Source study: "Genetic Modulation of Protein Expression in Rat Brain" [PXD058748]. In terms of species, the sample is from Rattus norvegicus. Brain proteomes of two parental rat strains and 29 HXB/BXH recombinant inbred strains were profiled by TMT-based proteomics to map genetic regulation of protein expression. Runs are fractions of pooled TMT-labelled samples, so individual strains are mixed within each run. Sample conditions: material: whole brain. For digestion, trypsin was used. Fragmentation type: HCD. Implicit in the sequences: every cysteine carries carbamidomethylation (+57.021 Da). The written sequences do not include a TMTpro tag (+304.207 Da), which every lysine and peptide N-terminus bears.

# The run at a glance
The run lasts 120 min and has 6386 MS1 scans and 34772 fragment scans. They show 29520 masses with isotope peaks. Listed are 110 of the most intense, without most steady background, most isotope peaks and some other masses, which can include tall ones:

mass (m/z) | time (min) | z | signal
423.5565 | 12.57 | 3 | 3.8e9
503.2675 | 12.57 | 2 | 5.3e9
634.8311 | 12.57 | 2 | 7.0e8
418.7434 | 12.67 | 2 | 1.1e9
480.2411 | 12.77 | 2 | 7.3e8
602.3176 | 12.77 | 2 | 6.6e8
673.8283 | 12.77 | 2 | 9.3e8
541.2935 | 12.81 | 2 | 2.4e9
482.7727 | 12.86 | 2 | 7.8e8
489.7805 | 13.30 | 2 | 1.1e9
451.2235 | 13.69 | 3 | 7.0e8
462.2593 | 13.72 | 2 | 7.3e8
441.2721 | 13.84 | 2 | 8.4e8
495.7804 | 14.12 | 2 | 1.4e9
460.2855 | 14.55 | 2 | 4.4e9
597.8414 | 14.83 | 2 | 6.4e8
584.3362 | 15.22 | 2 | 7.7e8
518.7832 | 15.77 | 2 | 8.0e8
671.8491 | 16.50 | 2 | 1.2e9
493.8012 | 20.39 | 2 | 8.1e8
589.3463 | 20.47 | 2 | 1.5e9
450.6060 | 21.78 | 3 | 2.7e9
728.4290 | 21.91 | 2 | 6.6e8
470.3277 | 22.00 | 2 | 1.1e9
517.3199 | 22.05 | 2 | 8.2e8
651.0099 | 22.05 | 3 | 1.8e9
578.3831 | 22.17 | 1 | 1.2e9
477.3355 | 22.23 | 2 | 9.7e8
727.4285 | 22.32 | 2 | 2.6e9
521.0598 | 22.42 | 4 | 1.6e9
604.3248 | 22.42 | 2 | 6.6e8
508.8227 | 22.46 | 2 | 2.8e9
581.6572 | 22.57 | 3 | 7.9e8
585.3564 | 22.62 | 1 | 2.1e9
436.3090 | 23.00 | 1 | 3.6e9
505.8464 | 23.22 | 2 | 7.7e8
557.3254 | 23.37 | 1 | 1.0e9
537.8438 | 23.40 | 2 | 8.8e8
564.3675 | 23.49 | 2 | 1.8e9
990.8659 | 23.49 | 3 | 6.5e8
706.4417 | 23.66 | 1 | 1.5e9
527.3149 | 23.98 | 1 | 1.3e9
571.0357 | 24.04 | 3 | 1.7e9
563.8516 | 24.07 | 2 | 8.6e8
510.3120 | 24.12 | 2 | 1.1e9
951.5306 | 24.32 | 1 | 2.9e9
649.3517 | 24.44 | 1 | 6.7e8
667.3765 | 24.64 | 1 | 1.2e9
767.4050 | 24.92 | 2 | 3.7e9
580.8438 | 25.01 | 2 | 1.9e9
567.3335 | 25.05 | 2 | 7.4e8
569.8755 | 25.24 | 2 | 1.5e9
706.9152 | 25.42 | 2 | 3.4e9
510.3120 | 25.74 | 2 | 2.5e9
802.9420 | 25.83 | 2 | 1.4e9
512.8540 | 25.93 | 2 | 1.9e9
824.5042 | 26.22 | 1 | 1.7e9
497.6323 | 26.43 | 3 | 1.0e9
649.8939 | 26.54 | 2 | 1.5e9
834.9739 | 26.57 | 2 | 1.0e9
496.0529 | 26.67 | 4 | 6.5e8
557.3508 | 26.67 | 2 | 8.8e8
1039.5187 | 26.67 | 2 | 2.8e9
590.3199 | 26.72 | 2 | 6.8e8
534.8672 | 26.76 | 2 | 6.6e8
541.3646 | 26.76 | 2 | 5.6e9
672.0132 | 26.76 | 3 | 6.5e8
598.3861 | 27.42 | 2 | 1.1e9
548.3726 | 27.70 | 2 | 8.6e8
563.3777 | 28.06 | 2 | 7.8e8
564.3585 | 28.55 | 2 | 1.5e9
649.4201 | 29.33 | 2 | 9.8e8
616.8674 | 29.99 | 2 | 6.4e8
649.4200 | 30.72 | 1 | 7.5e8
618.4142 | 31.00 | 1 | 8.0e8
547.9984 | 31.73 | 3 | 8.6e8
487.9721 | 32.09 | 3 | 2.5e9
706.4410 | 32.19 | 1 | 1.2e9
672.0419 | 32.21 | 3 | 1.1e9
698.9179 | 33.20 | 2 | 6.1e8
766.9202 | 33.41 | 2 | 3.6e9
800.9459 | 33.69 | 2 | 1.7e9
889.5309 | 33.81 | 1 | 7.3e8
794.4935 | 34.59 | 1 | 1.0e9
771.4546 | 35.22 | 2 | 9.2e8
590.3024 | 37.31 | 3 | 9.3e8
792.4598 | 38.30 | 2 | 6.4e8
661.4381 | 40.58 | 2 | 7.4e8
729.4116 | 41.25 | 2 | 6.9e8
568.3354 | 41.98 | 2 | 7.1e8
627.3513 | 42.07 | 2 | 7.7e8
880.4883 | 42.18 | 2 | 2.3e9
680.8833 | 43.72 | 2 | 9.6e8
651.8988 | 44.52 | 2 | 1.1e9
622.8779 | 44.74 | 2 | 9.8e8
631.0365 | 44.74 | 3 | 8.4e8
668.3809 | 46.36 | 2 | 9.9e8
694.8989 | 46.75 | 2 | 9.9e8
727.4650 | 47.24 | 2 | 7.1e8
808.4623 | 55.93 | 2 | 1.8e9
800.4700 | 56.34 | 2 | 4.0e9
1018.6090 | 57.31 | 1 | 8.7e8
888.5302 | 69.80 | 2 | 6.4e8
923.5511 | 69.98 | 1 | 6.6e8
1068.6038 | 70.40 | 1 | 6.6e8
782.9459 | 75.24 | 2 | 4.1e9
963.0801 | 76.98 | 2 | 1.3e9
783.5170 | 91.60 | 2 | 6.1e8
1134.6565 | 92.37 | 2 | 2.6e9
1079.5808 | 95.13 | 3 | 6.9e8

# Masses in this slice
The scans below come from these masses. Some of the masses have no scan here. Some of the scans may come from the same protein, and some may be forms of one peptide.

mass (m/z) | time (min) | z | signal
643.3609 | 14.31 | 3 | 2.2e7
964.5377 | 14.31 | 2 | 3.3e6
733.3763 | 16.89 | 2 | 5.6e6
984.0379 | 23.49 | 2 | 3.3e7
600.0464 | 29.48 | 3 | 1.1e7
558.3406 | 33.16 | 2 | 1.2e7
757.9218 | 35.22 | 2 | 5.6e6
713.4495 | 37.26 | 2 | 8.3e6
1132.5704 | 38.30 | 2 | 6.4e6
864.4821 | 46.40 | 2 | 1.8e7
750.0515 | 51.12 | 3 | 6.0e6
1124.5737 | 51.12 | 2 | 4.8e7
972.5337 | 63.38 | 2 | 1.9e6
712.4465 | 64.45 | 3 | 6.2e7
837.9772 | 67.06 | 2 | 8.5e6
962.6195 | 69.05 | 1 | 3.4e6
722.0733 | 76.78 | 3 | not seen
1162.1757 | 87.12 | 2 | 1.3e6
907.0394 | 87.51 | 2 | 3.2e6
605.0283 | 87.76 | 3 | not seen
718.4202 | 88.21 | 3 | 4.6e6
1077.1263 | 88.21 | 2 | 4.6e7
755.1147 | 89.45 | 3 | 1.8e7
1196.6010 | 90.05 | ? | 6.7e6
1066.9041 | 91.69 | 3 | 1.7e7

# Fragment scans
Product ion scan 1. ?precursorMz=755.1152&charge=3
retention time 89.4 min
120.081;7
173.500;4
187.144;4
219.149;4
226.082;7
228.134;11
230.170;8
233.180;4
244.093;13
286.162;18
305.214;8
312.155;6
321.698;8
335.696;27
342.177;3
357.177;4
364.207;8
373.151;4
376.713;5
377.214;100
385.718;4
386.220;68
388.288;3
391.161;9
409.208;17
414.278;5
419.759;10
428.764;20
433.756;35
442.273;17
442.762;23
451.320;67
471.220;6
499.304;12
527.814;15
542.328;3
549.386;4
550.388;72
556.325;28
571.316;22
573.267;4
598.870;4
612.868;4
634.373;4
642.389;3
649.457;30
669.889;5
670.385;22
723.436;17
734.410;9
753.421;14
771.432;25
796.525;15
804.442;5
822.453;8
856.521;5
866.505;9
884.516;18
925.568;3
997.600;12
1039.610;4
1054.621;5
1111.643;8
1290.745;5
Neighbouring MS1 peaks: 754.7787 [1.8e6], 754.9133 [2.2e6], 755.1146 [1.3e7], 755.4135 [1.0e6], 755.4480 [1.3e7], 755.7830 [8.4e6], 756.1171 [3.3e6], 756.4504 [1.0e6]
Best hit: HEVTILGGLNEFVVK (very high)
Assigned peaks: y1 +K (451.320), y2 +V (550.388), y3 +V (649.457), y4 +F (796.525), y5 +E (925.568), y6 +N (1039.610), b1 +H (442.273), b2 +E (571.316), b2^2+ (286.162), b3 +V (670.385), b3^2+ (335.696), b4 +T (771.432), b4^2+ (386.220), b5 +I (884.516), b5^2+ (442.762), b6 +L (997.600), b6^2+ (499.304), b7 +G (1054.621), b7^2+ (527.814), b8 +G (1111.643), b8^2+ (556.325), b9^2+ +L (612.868), b10^2+ +N (669.889), b11^2+ +E (734.410), b4-H2O (753.421), b4-H2O^2+ (377.214), b5-H2O (866.505), b5-H2O^2+ (433.756), a1 (414.278), a3 (642.389), a5 (856.521), internal-NE-H2O (226.082), internal-LN (228.134), internal-NE (244.093), internal-GGLN (342.177), internal-LNE (357.177), internal-NEF-H2O (373.151), internal-NEF (391.161), F immonium (120.081), intact tag (305.214)

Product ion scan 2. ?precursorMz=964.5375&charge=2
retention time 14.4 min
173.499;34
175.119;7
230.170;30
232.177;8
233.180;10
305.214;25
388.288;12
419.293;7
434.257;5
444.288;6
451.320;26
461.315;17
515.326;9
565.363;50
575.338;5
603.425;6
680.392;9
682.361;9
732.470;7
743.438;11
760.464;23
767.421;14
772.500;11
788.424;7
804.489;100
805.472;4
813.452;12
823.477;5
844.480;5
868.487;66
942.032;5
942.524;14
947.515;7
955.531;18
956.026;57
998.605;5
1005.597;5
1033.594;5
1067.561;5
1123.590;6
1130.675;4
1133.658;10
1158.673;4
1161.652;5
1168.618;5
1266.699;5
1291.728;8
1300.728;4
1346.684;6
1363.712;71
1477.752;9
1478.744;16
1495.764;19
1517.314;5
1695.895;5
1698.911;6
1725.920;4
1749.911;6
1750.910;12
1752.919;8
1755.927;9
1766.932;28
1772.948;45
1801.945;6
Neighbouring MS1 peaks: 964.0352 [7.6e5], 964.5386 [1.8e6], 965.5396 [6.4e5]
Best hit: RAVETTAQSDNK (very high)
Assigned peaks: y1 +K (451.320), y2 +N (565.363), y3 +D (680.392), y4 +S (767.421), y7 +TAQ (1067.561), y8 +T (1168.618), b1 +R (461.315), b4 +AVE (760.464), b7 +TTA (1033.594), b8 +Q (1161.652), b10 +SD (1363.712), b10^2+ (682.361), b11 +N (1477.752), b2-NH3 (515.326), b4-NH3 (743.438), b5-NH3 (844.480), b10-NH3 (1346.684), a3 (603.425), a4 (732.470), a7 (1005.597), a8 (1133.658), prec-H2O^2+ (955.531), prec-NH3^2+ (956.026), intact tag (305.214), b11 13C (1478.744)

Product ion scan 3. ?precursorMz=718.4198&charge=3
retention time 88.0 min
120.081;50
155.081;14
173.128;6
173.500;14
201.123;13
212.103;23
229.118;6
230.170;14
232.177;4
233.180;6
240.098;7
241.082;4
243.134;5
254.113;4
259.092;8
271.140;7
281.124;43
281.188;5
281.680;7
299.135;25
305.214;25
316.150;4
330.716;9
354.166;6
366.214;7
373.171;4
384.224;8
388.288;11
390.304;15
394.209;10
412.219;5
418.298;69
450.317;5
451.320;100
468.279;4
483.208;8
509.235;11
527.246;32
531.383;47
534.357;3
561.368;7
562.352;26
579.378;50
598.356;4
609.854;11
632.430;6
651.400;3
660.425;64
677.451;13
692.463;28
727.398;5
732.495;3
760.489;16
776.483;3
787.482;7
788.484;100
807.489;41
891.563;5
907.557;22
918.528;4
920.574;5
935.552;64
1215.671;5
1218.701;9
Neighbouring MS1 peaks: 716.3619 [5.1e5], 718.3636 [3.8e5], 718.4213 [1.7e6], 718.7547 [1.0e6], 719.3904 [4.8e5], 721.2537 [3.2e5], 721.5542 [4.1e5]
Best hit: ILEQFPGGSIDLQK (very high)
Assigned peaks: y1 +K (451.320), y2 +Q (579.378), y3 +L (692.463), y4 +D (807.489), y5 +I (920.574), y9 (1218.701), y9^2+ (609.854), b1 +I (418.298), b2 +L (531.383), b3 +E (660.425), b4 +Q (788.484), b5 +F (935.552), y2-H2O (561.368), y2-NH3 (562.352), y2-NH3^2+ (281.680), b5-NH3 (918.528), b9-H2O (1215.671), a1 (390.304), a3 (632.430), a4 (760.489), a5 (907.557), internal-PG (155.081), internal-SI-CO (173.128), internal-SI (201.123), internal-PGG (212.103), internal-ID (229.118), internal-LE (243.134), internal-PGGS (299.135), internal-SID (316.150), internal-GSID (373.171), internal-PGGSI (412.219), internal-PGGSID (527.246), F immonium (120.081), intact tag (305.214)

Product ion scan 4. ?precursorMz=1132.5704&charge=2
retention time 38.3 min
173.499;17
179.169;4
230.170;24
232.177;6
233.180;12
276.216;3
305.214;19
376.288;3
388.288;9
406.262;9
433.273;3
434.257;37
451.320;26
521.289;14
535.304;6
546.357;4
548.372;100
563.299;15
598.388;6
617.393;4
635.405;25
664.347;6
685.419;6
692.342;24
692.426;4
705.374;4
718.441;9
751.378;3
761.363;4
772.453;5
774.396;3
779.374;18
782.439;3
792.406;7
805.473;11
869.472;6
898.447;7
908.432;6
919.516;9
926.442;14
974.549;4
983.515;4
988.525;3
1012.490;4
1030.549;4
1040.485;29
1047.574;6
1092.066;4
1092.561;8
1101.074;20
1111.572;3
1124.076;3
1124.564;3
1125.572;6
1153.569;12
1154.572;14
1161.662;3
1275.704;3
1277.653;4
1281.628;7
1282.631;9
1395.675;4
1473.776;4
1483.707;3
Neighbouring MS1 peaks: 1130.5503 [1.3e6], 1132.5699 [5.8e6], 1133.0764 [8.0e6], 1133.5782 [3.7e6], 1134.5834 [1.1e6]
Best hit: EEESFNIQNSM(ox)SPK (very high)
Assigned peaks: y1 +K (451.320), y2 +P (548.372), y3 +S (635.405), y4 +M(ox) (782.439), y5 +S (869.472), y6 +N (983.515), y7 +Q (1111.572), b1 +E (434.257), b2 +E (563.299), b3 +E (692.342), b4 +S (779.374), b5 +F (926.442), b6 +N (1040.485), b7 +I (1153.569), b8 +Q (1281.628), b9 +N (1395.675), y3-H2O (617.393), y4-CH4SO (718.441), y5-CH4SO (805.473), y6-CH4SO (919.516), y7-CH4SO (1047.574), b4-H2O (761.363), b5-H2O (908.432), a1 (406.262), a2 (535.304), a3 (664.347), a4 (751.378), a5 (898.447), a6 (1012.490), a7 (1125.572), intact tag (305.214), b7 13C (1154.572), b8 13C (1282.631)

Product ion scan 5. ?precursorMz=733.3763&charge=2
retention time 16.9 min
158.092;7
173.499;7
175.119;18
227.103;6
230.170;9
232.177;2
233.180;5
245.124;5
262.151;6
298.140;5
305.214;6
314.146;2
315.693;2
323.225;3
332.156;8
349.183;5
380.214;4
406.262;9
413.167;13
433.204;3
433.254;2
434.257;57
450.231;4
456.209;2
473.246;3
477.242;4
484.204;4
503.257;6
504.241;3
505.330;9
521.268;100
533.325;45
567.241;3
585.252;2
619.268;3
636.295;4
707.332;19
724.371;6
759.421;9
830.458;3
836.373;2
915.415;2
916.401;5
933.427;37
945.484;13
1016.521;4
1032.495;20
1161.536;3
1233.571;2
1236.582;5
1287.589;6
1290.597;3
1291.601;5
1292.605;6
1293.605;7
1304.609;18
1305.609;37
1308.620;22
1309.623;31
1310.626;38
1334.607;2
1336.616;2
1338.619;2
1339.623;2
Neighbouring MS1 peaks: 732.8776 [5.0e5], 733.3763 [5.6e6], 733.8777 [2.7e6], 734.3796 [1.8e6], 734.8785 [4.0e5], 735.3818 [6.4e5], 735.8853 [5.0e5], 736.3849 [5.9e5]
Best hit: EVPEADATSSR (very high)
Assigned peaks: y1 +R (175.119), y2 +S (262.151), y3 +S (349.183), y4 +T (450.231), y5 +A (521.268), y6 +D (636.295), y7 +A (707.332), y8 +E (836.373), y9 +P (933.427), y10 +V (1032.495), b1 +E (434.257), b2 +V (533.325), b4 +PE (759.421), b5 +A (830.458), b6 +D (945.484), b7 +A (1016.521), y1-NH3 (158.092), y2-NH3 (245.124), y3-NH3 (332.156), y4-NH3 (433.204), y5-H2O (503.257), y5-NH3 (504.241), y6-NH3 (619.268), y9-H2O (915.415), y9-NH3 (916.401), a1 (406.262), a2 (505.330), prec-H2O^2+ (724.371), internal-PE (227.103), internal-PEA (298.140), internal-PEAD (413.167), internal-PEADA (484.204), internal-PEADAT (585.252), intact tag (305.214)

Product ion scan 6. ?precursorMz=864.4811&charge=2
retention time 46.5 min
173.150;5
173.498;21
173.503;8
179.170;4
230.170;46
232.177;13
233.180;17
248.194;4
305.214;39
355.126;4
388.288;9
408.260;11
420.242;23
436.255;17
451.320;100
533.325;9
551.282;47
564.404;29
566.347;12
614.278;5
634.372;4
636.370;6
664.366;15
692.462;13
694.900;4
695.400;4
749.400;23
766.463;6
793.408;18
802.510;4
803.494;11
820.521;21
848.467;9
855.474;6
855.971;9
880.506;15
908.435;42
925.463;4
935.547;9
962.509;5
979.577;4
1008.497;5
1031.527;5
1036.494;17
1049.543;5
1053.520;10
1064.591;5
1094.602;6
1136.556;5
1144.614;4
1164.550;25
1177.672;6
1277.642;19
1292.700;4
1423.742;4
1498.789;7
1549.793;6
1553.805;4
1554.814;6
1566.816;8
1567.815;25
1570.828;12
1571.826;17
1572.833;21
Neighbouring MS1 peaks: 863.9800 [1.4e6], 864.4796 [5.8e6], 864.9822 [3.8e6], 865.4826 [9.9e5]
Best hit: MDLEDQQIK (very high)
Assigned peaks: y1 +K (451.320), y2 +I (564.404), y3 +Q (692.462), y4 +Q (820.521), y5 +D (935.547), y6 +E (1064.591), y7 +L (1177.672), y8 +D (1292.700), b1 +M (436.255), b2 +D (551.282), b3 +L (664.366), b4 +E (793.408), b5 +D (908.435), b6 +Q (1036.494), b7 +Q (1164.550), b8 +I (1277.642), y4-H2O (802.510), y4-NH3 (803.494), a1 (408.260), a3 (636.370), a6 (1008.497), a7 (1136.556), prec-H2O^2+ (855.474), prec-NH3^2+ (855.971), intact tag (305.214)

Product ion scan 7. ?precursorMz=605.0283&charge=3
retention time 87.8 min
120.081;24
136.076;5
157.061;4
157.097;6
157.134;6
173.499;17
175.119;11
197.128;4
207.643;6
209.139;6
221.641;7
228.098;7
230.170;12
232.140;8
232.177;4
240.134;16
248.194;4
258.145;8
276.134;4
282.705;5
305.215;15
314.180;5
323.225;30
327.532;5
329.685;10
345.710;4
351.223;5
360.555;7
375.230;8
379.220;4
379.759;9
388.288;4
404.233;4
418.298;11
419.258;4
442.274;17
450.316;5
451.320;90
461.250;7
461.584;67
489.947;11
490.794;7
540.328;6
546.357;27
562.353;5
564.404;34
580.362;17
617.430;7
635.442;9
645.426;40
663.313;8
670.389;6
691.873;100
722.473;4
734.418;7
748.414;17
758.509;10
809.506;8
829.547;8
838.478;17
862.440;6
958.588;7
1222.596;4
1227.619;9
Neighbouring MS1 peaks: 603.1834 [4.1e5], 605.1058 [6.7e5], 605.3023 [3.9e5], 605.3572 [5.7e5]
Best hit: LQVLAEFQEK (very high)
Assigned peaks: y1 +K (451.320), y2 +E (580.362), b1 +L (418.298), b2 +Q (546.357), b3 +V (645.426), b4 +L (758.509), b5 +A (829.547), b6 +E (958.588), y2-H2O (562.353), y3-H2O^2+ (345.710), a3 (617.430), F immonium (120.081), intact tag (305.215)

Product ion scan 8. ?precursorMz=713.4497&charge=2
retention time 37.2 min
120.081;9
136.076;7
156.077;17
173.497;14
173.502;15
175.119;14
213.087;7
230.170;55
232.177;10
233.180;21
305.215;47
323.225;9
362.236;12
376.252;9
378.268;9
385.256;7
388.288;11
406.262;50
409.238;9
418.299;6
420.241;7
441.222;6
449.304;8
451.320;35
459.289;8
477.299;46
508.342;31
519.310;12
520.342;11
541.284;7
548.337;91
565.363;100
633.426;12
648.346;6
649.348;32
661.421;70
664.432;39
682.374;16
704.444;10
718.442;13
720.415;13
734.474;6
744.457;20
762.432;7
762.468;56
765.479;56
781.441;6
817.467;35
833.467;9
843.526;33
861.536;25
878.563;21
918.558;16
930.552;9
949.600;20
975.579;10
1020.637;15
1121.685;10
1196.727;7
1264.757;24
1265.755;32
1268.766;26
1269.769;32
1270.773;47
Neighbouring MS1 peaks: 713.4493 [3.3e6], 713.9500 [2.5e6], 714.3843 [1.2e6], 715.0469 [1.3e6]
Best hit: TAALTVGGK (very high)
Assigned peaks: y1 +K (451.320), y2 +G (508.342), y3 +G (565.363), y4 +V (664.432), y5 +T (765.479), y6 +L (878.563), y7 +A (949.600), y8 +A (1020.637), b1 +T (406.262), b2 +A (477.299), b3 +A (548.337), b4 +L (661.421), b5 +T (762.468), b6 +V (861.536), b7 +G (918.558), b8 +G (975.579), b2-H2O (459.289), b5-H2O (744.457), b6-H2O (843.526), a1 (378.268), a2 (449.304), a3 (520.342), a4 (633.426), a5 (734.474), prec-H2O^2+ (704.444), intact tag (305.215)

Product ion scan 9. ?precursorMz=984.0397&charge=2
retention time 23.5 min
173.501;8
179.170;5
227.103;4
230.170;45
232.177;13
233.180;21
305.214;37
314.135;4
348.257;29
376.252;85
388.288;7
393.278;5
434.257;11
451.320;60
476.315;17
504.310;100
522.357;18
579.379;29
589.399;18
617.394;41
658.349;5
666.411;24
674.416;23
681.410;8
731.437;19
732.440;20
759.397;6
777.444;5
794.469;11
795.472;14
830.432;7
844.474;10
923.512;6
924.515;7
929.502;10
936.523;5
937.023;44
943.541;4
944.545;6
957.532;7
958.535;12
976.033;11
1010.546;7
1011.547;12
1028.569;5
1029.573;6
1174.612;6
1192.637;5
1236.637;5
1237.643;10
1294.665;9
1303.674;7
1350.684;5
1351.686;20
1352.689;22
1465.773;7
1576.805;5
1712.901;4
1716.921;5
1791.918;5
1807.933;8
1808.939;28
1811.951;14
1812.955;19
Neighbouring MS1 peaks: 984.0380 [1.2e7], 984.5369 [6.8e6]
Best hit: AQIGGPESEQSGAK (very high)
Assigned peaks: y1 +K (451.320), y2 +A (522.357), y3 +G (579.379), y4 +S (666.411), y5 +Q (794.469), y6 +E (923.512), y7 +S (1010.546), y9 +PE (1236.637), y11 +GG (1350.684), b1 +A (376.252), b2 +Q (504.310), b3 +I (617.394), b4 +G (674.416), b5 +G (731.437), b7 +PE (957.532), y5-NH3 (777.444), a1 (348.257), a2 (476.315), a3 (589.399), internal-PE (227.103), internal-PES (314.135), intact tag (305.214), y6 13C (924.515)

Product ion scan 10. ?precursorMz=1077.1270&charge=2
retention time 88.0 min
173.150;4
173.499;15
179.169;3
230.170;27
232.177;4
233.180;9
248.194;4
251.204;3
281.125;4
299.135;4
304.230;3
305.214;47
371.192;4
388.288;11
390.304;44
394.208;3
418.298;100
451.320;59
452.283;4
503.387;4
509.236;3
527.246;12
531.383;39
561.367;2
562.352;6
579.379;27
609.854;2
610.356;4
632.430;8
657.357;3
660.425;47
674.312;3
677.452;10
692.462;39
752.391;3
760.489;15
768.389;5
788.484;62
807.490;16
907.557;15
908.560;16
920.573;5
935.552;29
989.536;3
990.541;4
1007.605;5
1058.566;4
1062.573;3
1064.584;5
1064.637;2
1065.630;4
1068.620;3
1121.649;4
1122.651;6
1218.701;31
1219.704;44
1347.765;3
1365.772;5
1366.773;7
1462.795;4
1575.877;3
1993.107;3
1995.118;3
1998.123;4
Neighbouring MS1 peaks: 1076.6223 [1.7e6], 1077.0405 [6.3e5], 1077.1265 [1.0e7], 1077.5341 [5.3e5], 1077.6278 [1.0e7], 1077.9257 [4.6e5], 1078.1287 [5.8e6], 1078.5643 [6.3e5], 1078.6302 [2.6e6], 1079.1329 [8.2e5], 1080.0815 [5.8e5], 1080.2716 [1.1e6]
Same neutral mass as scan 3, at another charge and at about the same time. Recurring here: that scan's b5, y1, y2, y3, y4, y5, y9 and y9^2+.
Best hit: ILEQFPGGSIDLQK (very high)
Assigned peaks: y1 +K (451.320), y2 +Q (579.379), y3 +L (692.462), y4 +D (807.490), y5 +I (920.573), y6 +S (1007.605), y7 +G (1064.637), y8 +G (1121.649), y9 +P (1218.701), y9^2+ (609.854), y10 +F (1365.772), b1 +I (418.298), b2 +L (531.383), b3 +E (660.425), b4 +Q (788.484), b5 +F (935.552), y2-H2O (561.367), y2-NH3 (562.352), y10-H2O (1347.765), a1 (390.304), a2 (503.387), a3 (632.430), a4 (760.489), a5 (907.557), prec-NH3^2+ (1068.620), internal-PGGS (299.135), internal-LEQ (371.192), internal-PGGSID (527.246), intact tag (305.214), a5 13C (908.560), y9 13C (1219.704), y10 13C (1366.773)

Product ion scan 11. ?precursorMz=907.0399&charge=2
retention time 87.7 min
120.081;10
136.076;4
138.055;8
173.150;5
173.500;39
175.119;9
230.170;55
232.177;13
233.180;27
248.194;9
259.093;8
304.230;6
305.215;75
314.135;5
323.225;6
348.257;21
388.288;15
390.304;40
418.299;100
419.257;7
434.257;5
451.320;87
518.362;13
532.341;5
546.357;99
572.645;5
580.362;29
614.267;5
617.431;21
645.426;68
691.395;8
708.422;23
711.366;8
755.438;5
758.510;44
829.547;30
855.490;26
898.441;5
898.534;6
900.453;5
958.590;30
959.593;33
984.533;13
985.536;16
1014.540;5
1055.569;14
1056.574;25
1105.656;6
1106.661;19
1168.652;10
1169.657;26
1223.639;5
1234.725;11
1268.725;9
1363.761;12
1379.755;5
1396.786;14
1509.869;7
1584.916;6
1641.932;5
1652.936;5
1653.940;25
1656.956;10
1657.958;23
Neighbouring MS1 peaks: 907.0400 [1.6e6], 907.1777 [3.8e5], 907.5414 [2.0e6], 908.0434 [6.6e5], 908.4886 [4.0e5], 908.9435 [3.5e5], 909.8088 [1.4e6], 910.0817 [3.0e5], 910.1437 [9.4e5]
Same neutral mass as scan 7, in a different charge state and at about the same time. The peaks in common include that scan's b1, b2, b3, b4, b5, b6, y1 and y2.
Best hit: LQVLAEFQEK (very high)
Assigned peaks: y1 +K (451.320), y2 +E (580.362), y3 +Q (708.422), y4 +F (855.490), y5 +E (984.533), y6 +A (1055.569), y7 +L (1168.652), b1 +L (418.299), b2 +Q (546.357), b3 +V (645.426), b4 +L (758.510), b5 +A (829.547), b6 +E (958.590), b7 +F (1105.656), y3-NH3 (691.395), a1 (390.304), a2 (518.362), a3 (617.431), prec-NH3^2+ (898.534), F immonium (120.081), intact tag (305.215), b6 13C (959.593), y5 13C (985.536)

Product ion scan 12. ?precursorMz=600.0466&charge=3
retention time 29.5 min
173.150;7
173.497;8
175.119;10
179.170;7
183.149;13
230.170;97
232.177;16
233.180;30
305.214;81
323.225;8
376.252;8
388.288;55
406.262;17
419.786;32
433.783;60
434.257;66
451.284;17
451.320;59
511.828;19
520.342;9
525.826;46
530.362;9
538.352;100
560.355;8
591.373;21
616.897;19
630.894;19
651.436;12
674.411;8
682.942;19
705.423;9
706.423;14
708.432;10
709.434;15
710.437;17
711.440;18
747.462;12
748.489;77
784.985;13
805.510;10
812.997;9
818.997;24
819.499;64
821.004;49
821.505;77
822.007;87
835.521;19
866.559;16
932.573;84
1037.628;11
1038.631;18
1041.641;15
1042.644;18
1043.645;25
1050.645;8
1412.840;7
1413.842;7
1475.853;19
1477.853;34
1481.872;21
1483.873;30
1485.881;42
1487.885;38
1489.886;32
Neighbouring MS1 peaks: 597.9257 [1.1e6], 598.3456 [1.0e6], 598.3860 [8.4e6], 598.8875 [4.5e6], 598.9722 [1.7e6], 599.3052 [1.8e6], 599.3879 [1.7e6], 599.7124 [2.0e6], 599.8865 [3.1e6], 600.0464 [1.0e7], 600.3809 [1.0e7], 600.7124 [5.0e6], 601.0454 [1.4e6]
Best hit: EKPSPISK (very high)
Assigned peaks: y1 +K (451.320), y2 +S (538.352), y3 +I (651.436), y4 +P (748.489), y5 +S (835.521), y6 +P (932.573), y7^2+ +K (682.942), b1 +E (434.257), b2 +K (866.559), b2^2+ (433.783), b4 +PS (1050.645), b4^2+ (525.826), b6^2+ +PI (630.894), b7^2+ +S (674.411), y2-H2O (520.342), a1 (406.262), intact tag (305.214)

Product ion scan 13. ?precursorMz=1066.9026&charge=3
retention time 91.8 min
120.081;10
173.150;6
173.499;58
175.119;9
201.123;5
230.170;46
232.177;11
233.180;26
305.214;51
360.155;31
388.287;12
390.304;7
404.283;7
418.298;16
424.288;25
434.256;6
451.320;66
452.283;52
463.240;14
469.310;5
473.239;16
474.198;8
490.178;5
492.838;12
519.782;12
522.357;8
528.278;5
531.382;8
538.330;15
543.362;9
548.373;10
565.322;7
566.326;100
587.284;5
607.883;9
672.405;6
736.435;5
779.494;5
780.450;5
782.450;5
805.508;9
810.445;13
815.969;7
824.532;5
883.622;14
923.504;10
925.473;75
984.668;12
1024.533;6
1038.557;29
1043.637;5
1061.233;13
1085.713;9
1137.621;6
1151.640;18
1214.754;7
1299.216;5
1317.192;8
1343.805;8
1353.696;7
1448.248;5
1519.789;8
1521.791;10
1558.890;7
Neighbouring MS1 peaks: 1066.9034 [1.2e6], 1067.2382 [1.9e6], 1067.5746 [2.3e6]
Best hit: FNPFDLISDSEASQEETTKK (very high)
Assigned peaks: y1 +K (451.320), y2 +K (883.622), y3 +T (984.668), y3^2+ (492.838), y4 +T (1085.713), y4^2+ (543.362), y5 +E (1214.754), y5^2+ (607.883), y6 +E (1343.805), y6^2+ (672.405), y7^2+ +Q (736.435), y8 +S (1558.890), y11^2+ +SEA (923.504), y13^2+ +SD (1024.533), y15^2+ +LI (1137.621), y18^2+ +PFD (1317.192), b1 +F (452.283), b2 +N (566.326), b4 +PF (810.445), b5 +D (925.473), b6 +L (1038.557), b7 +I (1151.640), b9 +SD (1353.696), a1 (424.288), a2 (538.330), a4 (782.450), prec-NH3^3+ (1061.233), internal-IS (201.123), internal-PFD (360.155), internal-PFDL (473.239), internal-NPFD (474.198), F immonium (120.081), intact tag (305.214)

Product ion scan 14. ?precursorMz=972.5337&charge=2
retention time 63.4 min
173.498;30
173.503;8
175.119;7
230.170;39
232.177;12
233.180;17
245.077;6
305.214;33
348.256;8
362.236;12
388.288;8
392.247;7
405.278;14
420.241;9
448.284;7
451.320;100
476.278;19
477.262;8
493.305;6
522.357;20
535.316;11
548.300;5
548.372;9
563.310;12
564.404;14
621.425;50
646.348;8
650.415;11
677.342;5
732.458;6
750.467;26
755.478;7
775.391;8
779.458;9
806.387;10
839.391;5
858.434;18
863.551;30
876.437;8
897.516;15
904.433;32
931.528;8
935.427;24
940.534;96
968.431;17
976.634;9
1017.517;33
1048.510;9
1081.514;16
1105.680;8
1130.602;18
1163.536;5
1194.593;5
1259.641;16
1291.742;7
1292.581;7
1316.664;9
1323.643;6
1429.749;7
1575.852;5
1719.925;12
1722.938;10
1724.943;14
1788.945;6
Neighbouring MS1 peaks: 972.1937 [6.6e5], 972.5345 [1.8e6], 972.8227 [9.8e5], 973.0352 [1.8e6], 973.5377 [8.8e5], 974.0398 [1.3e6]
Best hit: GNSM(ox)EEILEGLK (very high)
Assigned peaks: y1 +K (451.320), y2 +L (564.404), y3 +G (621.425), y4 +E (750.467), y5 +L (863.551), y6 +I (976.634), y7 +E (1105.680), b1 +G (362.236), b2 +N (476.278), b3 +S (563.310), b5 +M(ox)E (839.391), b6 +E (968.431), b7 +I (1081.514), b8 +L (1194.593), b9 +E (1323.643), y4-H2O (732.458), b4-CH4SO (646.348), b5-CH4SO (775.391), b6-CH4SO (904.433), b7-CH4SO (1017.517), b8-CH4SO (1130.602), b9-CH4SO (1259.641), b10-CH4SO (1316.664), b11-CH4SO (1429.749), a2 (448.284), a3 (535.316), prec-CH4SO^2+ (940.534), intact tag (305.214)

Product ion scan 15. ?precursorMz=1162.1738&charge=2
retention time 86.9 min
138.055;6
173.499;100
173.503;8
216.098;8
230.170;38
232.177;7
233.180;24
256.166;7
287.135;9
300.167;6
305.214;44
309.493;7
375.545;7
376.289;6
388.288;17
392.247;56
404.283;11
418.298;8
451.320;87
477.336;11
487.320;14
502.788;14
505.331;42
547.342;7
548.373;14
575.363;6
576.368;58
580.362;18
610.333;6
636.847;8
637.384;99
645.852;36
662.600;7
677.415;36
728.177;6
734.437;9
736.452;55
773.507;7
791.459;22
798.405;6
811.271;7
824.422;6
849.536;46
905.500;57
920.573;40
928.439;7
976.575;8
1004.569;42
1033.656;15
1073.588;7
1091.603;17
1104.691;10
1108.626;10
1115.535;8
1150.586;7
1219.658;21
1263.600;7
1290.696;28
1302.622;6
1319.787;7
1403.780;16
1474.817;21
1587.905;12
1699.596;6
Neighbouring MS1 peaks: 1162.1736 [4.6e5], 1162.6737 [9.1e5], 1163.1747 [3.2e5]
Best hit: SLATGGNVSQALALVGEK (very high)
Assigned peaks: y1 +K (451.320), y2 +E (580.362), y3 +G (637.384), y4 +V (736.452), y5 +L (849.536), y6 +A (920.573), y7 +L (1033.656), y8 +A (1104.691), y10 +SQ (1319.787), b1 +S (392.247), b2 +L (505.331), b3 +A (576.368), b4 +T (677.415), b5 +G (734.437), b6 +G (791.459), b7 +N (905.500), b8 +V (1004.569), b9 +S (1091.603), b10 +Q (1219.658), b11 +A (1290.696), b12 +L (1403.780), b13 +A (1474.817), b14 +L (1587.905), b2-H2O (487.320), b9-H2O (1073.588), a2 (477.336), a3 (548.373), a8 (976.575), internal-SQ (216.098), internal-ALA (256.166), internal-SQA (287.135), intact tag (305.214)

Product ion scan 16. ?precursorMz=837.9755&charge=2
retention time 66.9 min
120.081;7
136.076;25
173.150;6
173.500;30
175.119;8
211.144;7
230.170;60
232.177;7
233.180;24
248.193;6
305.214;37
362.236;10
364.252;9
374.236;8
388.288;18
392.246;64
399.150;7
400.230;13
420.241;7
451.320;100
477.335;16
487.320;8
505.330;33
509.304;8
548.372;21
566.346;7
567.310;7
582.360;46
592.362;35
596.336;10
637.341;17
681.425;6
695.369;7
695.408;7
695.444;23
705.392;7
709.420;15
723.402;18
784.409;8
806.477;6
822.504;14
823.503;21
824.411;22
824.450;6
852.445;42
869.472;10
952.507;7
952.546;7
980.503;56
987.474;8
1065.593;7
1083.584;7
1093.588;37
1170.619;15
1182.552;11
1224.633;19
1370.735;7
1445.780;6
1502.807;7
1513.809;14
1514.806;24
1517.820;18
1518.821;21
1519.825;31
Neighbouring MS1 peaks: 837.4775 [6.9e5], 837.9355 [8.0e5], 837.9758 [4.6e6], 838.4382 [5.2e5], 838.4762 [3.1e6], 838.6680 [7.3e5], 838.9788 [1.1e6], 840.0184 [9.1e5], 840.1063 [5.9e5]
Best hit: SISMEQLMK (very high)
Assigned peaks: y1 +K (451.320), y2 +M (582.360), y3 +L (695.444), y4 +Q (823.503), y5 +E (952.546), y6 +M (1083.584), y7 +S (1170.619), b1 +S (392.246), b2 +I (505.330), b3 +S (592.362), b4 +M (723.402), b5 +E (852.445), b6 +Q (980.503), b7 +L (1093.588), b8 +M (1224.633), y4-NH3 (806.477), b2-H2O (487.320), b4-H2O (705.392), a1 (364.252), a2 (477.335), a4 (695.408), a5 (824.450), a6 (952.507), a7 (1065.593), intact tag (305.214)

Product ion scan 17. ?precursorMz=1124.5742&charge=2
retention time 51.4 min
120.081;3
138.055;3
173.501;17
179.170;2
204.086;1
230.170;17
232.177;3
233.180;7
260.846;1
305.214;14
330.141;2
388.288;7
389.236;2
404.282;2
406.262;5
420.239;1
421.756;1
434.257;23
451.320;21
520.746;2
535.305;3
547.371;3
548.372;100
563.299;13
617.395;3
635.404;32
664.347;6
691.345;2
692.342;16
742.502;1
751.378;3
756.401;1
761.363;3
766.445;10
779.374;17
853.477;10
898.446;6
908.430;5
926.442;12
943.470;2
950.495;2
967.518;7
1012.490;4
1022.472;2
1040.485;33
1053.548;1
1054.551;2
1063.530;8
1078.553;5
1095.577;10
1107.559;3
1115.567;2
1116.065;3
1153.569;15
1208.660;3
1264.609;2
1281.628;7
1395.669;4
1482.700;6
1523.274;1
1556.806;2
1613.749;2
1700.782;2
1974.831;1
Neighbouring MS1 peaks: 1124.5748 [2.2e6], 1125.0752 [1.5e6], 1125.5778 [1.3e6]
Against scan 4, the neutral mass is about 15.99 Da lighter. Shared peaks include scan 4's b5, b6, b7, b8, b9, y1, y2 and y3. Moved by the same mass: scan 4's y4 to 766.445, y5 to 853.477, y6 to 967.518, y7 to 1095.577.
Best hit: EEESFNIQNSMSPK (very high)
Assigned peaks: y1 +K (451.320), y2 +P (548.372), y3 +S (635.404), y4 +M (766.445), y5 +S (853.477), y6 +N (967.518), y7 +Q (1095.577), y8 +I (1208.660), y11 +SFN (1556.806), b1 +E (434.257), b2 +E (563.299), b3 +E (692.342), b4 +S (779.374), b5 +F (926.442), b6 +N (1040.485), b7 +I (1153.569), b8 +Q (1281.628), b9 +N (1395.669), b10 +S (1482.700), b11 +M (1613.749), b12 +S (1700.782), y3-H2O (617.395), y6-NH3 (950.495), y7-NH3 (1078.553), b4-H2O (761.363), b5-H2O (908.430), b6-H2O (1022.472), b8-NH3 (1264.609), a1 (406.262), a2 (535.305), a3 (664.347), a4 (751.378), a5 (898.446), a6 (1012.490), prec-H2O^2+ (1115.567), prec-NH3^2+ (1116.065), internal-QNS (330.141), F immonium (120.081), intact tag (305.214)

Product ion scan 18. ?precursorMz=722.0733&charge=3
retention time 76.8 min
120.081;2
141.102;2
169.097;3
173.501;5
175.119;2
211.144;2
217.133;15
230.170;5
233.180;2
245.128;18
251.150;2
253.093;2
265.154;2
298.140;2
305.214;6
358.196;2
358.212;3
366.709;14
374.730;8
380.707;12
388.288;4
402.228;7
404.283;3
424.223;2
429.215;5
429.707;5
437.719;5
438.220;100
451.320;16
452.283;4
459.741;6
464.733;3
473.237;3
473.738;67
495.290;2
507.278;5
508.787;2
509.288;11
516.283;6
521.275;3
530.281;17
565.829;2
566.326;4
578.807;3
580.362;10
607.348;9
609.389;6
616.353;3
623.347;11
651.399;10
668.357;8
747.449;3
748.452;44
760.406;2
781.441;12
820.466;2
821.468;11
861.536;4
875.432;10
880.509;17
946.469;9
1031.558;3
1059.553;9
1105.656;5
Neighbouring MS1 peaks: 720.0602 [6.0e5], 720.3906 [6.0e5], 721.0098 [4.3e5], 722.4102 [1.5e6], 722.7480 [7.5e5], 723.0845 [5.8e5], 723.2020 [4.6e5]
Best hit: FNGHDALPFLPAEK (very high)
Assigned peaks: y1 +K (451.320), y2 +E (580.362), y3 +A (651.399), y4 +P (748.452), y4^2+ (374.730), y5 +L (861.536), y7 +PF (1105.656), b1 +F (452.283), b2 +N (566.326), b3 +G (623.347), b4 +H (760.406), b4^2+ (380.707), b5 +D (875.432), b5^2+ (438.220), b6 +A (946.469), b6^2+ (473.738), b7 +L (1059.553), b7^2+ (530.281), b8^2+ +P (578.807), b5-H2O^2+ (429.215), b5-NH3^2+ (429.707), b6-H2O^2+ (464.733), b7-H2O^2+ (521.275), a7 (1031.558), internal-PA-CO (141.102), internal-PA (169.097), internal-LP (211.144), internal-PF-CO (217.133), internal-PF (245.128), internal-HD (253.093), internal-PAE (298.140), internal-LPF (358.212), F immonium (120.081), intact tag (305.214)

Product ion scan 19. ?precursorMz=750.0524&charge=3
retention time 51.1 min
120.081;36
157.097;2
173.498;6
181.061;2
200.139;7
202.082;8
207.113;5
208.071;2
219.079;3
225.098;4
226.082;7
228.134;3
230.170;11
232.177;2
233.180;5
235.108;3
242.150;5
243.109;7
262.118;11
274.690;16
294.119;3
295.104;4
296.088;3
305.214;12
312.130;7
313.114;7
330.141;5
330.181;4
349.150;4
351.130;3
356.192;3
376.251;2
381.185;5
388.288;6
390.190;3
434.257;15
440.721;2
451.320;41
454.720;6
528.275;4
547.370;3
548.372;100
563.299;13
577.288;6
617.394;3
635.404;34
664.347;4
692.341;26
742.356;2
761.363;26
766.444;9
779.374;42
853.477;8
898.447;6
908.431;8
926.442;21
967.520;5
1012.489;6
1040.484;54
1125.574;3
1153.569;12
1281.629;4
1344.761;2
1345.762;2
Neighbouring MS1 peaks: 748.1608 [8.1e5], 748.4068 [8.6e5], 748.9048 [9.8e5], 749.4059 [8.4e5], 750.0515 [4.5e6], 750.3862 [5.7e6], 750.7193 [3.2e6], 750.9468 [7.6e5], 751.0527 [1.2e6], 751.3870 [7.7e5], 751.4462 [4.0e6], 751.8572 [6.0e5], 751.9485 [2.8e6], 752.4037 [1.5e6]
Same neutral mass as scan 17, at another charge and at about the same time. Shared peaks include scan 17's b7, b8, y1, y2, y3, y4, y5 and y6.
Best hit: EEESFNIQNSMSPK (very high)
Assigned peaks: y1 +K (451.320), y2 +P (548.372), y2^2+ (274.690), y3 +S (635.404), y4 +M (766.444), y5 +S (853.477), y6 +N (967.520), b1 +E (434.257), b2 +E (563.299), b3 +E (692.341), b4 +S (779.374), b5 +F (926.442), b6 +N (1040.484), b7 +I (1153.569), b8 +Q (1281.629), y3-H2O (617.394), b4-H2O (761.363), b5-H2O (908.431), a3 (664.347), a5 (898.447), a6 (1012.489), a7 (1125.574), internal-NI-CO (200.139), internal-NS (202.082), internal-SF-CO (207.113), internal-SM (219.079), internal-NI (228.134), internal-SF (235.108), internal-IQ (242.150), internal-QN (243.109), internal-FN (262.118), internal-QNS-H2O (312.130), internal-QNS (330.141), internal-SFN (349.150), internal-NIQ (356.192), F immonium (120.081), intact tag (305.214)

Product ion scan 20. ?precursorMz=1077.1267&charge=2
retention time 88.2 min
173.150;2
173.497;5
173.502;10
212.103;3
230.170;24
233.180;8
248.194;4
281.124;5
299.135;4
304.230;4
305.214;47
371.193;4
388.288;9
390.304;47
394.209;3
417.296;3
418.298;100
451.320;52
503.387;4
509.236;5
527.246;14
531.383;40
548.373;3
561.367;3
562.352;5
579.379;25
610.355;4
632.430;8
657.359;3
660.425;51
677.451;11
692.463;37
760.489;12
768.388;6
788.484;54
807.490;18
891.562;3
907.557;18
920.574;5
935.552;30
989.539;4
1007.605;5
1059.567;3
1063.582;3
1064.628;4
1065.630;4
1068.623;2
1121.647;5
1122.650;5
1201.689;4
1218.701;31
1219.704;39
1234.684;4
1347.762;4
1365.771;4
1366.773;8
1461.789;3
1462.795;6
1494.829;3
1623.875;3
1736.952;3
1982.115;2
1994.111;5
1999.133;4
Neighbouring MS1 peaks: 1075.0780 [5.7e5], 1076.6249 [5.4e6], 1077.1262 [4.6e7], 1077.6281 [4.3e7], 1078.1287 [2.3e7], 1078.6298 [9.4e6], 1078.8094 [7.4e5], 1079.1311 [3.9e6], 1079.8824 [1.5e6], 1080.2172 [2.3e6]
Same precursor as scan 10 and at about the same time. Shared peaks include scan 10's y3, y4, y5, y6, y7, y8, y9 and y10.
Best hit: ILEQFPGGSIDLQK (very high)
Assigned peaks: y1 +K (451.320), y2 +Q (579.379), y3 +L (692.463), y4 +D (807.490), y5 +I (920.574), y6 +S (1007.605), y7 +G (1064.628), y8 +G (1121.647), y9 +P (1218.701), y10 +F (1365.771), b1 +I (418.298), b2 +L (531.383), b3 +E (660.425), b4 +Q (788.484), b5 +F (935.552), b11 (1461.789), y2-H2O (561.367), y2-NH3 (562.352), y10-H2O (1347.762), a1 (390.304), a2 (503.387), a3 (632.430), a4 (760.489), a5 (907.557), prec-NH3^2+ (1068.623), internal-PGG (212.103), internal-PGGS (299.135), internal-LEQ (371.193), internal-PGGSID (527.246), intact tag (305.214), y7 13C (1065.630), y8 13C (1122.650), y9 13C (1219.704)

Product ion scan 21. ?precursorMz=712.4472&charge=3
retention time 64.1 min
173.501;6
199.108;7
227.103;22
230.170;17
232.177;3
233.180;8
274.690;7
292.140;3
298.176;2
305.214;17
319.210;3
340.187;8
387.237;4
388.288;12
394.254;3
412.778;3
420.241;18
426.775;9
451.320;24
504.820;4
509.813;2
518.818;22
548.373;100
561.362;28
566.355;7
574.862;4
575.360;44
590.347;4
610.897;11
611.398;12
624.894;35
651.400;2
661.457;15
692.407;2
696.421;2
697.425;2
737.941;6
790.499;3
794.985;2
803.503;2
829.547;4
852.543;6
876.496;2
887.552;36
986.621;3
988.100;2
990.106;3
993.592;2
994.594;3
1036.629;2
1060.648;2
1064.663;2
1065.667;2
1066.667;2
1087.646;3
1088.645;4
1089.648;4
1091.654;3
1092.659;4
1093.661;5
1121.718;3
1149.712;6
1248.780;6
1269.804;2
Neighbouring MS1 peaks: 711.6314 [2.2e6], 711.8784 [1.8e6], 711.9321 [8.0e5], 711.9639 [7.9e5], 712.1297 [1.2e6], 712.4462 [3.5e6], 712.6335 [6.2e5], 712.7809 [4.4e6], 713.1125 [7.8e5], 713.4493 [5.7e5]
Best hit: DKPSLVPELPK (very high)
Assigned peaks: y1 +K (451.320), y2 +P (548.373), y2^2+ (274.690), y3 +L (661.457), y4 +E (790.499), y5 +P (887.552), y6 +V (986.621), b1 +D (420.241), b2 +K (852.543), b2^2+ (426.775), b4 +PS (1036.629), b4^2+ (518.818), b5 +L (1149.712), b5^2+ (575.360), b6 +V (1248.780), b6^2+ (624.894), b8^2+ +PE (737.941), y4-NH3^2+ (387.237), b4-H2O^2+ (509.813), b5-H2O^2+ (566.355), a5 (1121.718), internal-PE-CO (199.108), internal-PE (227.103), internal-PSL (298.176), internal-PEL (340.187), intact tag (305.214)

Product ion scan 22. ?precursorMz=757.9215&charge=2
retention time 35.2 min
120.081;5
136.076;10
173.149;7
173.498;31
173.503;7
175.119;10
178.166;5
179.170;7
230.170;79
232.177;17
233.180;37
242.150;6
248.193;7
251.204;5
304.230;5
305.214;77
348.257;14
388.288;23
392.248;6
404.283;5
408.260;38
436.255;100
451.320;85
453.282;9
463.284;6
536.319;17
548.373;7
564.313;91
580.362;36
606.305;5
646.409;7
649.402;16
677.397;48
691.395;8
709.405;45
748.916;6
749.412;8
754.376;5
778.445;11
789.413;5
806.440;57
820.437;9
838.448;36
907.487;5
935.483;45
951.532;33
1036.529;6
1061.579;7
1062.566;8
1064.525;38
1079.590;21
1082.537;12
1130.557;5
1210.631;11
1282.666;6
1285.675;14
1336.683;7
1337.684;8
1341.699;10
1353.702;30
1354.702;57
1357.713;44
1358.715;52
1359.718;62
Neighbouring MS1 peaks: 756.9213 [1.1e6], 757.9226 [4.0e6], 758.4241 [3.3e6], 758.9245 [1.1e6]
Best hit: MQLEEEK (very high)
Assigned peaks: y1 +K (451.320), y2 +E (580.362), y3 +E (709.405), y4 +E (838.448), y5 +L (951.532), y6 +Q (1079.590), b1 +M (436.255), b2 +Q (564.313), b3 +L (677.397), b4 +E (806.440), b5 +E (935.483), b6 +E (1064.525), y3-H2O (691.395), y4-H2O (820.437), y6-H2O (1061.579), y6-NH3 (1062.566), b4-NH3 (789.413), a1 (408.260), a2 (536.319), a3 (649.402), a4 (778.445), a5 (907.487), a6 (1036.529), prec-H2O^2+ (748.916), prec-NH3^2+ (749.412), internal-QL (242.150), intact tag (305.214)

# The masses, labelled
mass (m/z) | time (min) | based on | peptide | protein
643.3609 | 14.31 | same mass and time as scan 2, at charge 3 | RAVETTAQSDNK | Atp6v1a
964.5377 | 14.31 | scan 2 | RAVETTAQSDNK | Atp6v1a
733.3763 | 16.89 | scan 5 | EVPEADATSSR | Mapk8ip3
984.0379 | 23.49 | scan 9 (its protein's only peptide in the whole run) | AQIGGPESEQSGAK | Hspb1 (rests on one peptide)
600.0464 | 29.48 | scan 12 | EKPSPISK | Mrtfb
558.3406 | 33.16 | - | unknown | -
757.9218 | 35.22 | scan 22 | MQLEEEK | Mrtfb
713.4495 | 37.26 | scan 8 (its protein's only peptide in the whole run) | TAALTVGGK | Large ribosomal subunit protein uL3m (A6I2M5) (rests on one peptide)
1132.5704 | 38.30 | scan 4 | EEESFNIQNSM(ox)SPK | Cspg5
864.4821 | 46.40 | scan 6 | MDLEDQQIK | Supt5h
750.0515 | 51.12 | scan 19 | EEESFNIQNSMSPK | Cspg5
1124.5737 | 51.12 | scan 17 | EEESFNIQNSMSPK | Cspg5
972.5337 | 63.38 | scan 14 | GNSM(ox)EEILEGLK | Serpina3n
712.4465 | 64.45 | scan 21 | DKPSLVPELPK | Cspg5
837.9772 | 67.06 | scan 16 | SISMEQLMK | Pclo
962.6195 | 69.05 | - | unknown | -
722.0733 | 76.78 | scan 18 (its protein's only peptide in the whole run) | FNGHDALPFLPAEK | Nsd2 (rests on one peptide)
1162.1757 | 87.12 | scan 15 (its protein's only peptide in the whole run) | SLATGGNVSQALALVGEK | Vps8 (rests on one peptide)
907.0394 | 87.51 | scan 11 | LQVLAEFQEK | Serpina3n (or a close relative)
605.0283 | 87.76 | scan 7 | LQVLAEFQEK | Serpina3n (or a close relative)
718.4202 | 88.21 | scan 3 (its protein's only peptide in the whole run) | ILEQFPGGSIDLQK | Echdc1 (rests on one peptide)
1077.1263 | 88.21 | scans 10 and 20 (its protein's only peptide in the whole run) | ILEQFPGGSIDLQK | Echdc1 (rests on one peptide)
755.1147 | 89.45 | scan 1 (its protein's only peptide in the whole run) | HEVTILGGLNEFVVK | Ube2h (rests on one peptide)
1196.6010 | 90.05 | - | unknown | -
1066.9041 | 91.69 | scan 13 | FNPFDLISDSEASQEETTKK | Pclo

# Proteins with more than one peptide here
- Scans 4, 17, 19 and 21: 2 peptides of Chondroitin sulfate proteoglycan 5 (Cspg5, Q9ERQ6). These scans cover residues 165-175 and 537-550 of its 571 residues.
- Scans 7, 11 and 14: 2 peptides of Serine protease inhibitor A3N (Serpina3n, P09006). These scans cover residues 91-102 and 145-154 of its 418 residues. 1 of the peptides could also come from a close relative.
- Scans 12 and 22: 2 peptides of Myocardin related transcription factor B (Mrtfb, A0A8I6GJE3). These scans cover residues 628-634 and 954-961 of its 1124 residues.
- Scans 13 and 16: 2 peptides of Protein piccolo (Pclo, Q9JKS6). These scans cover residues 169-188 and 4721-4729 of its 5085 residues.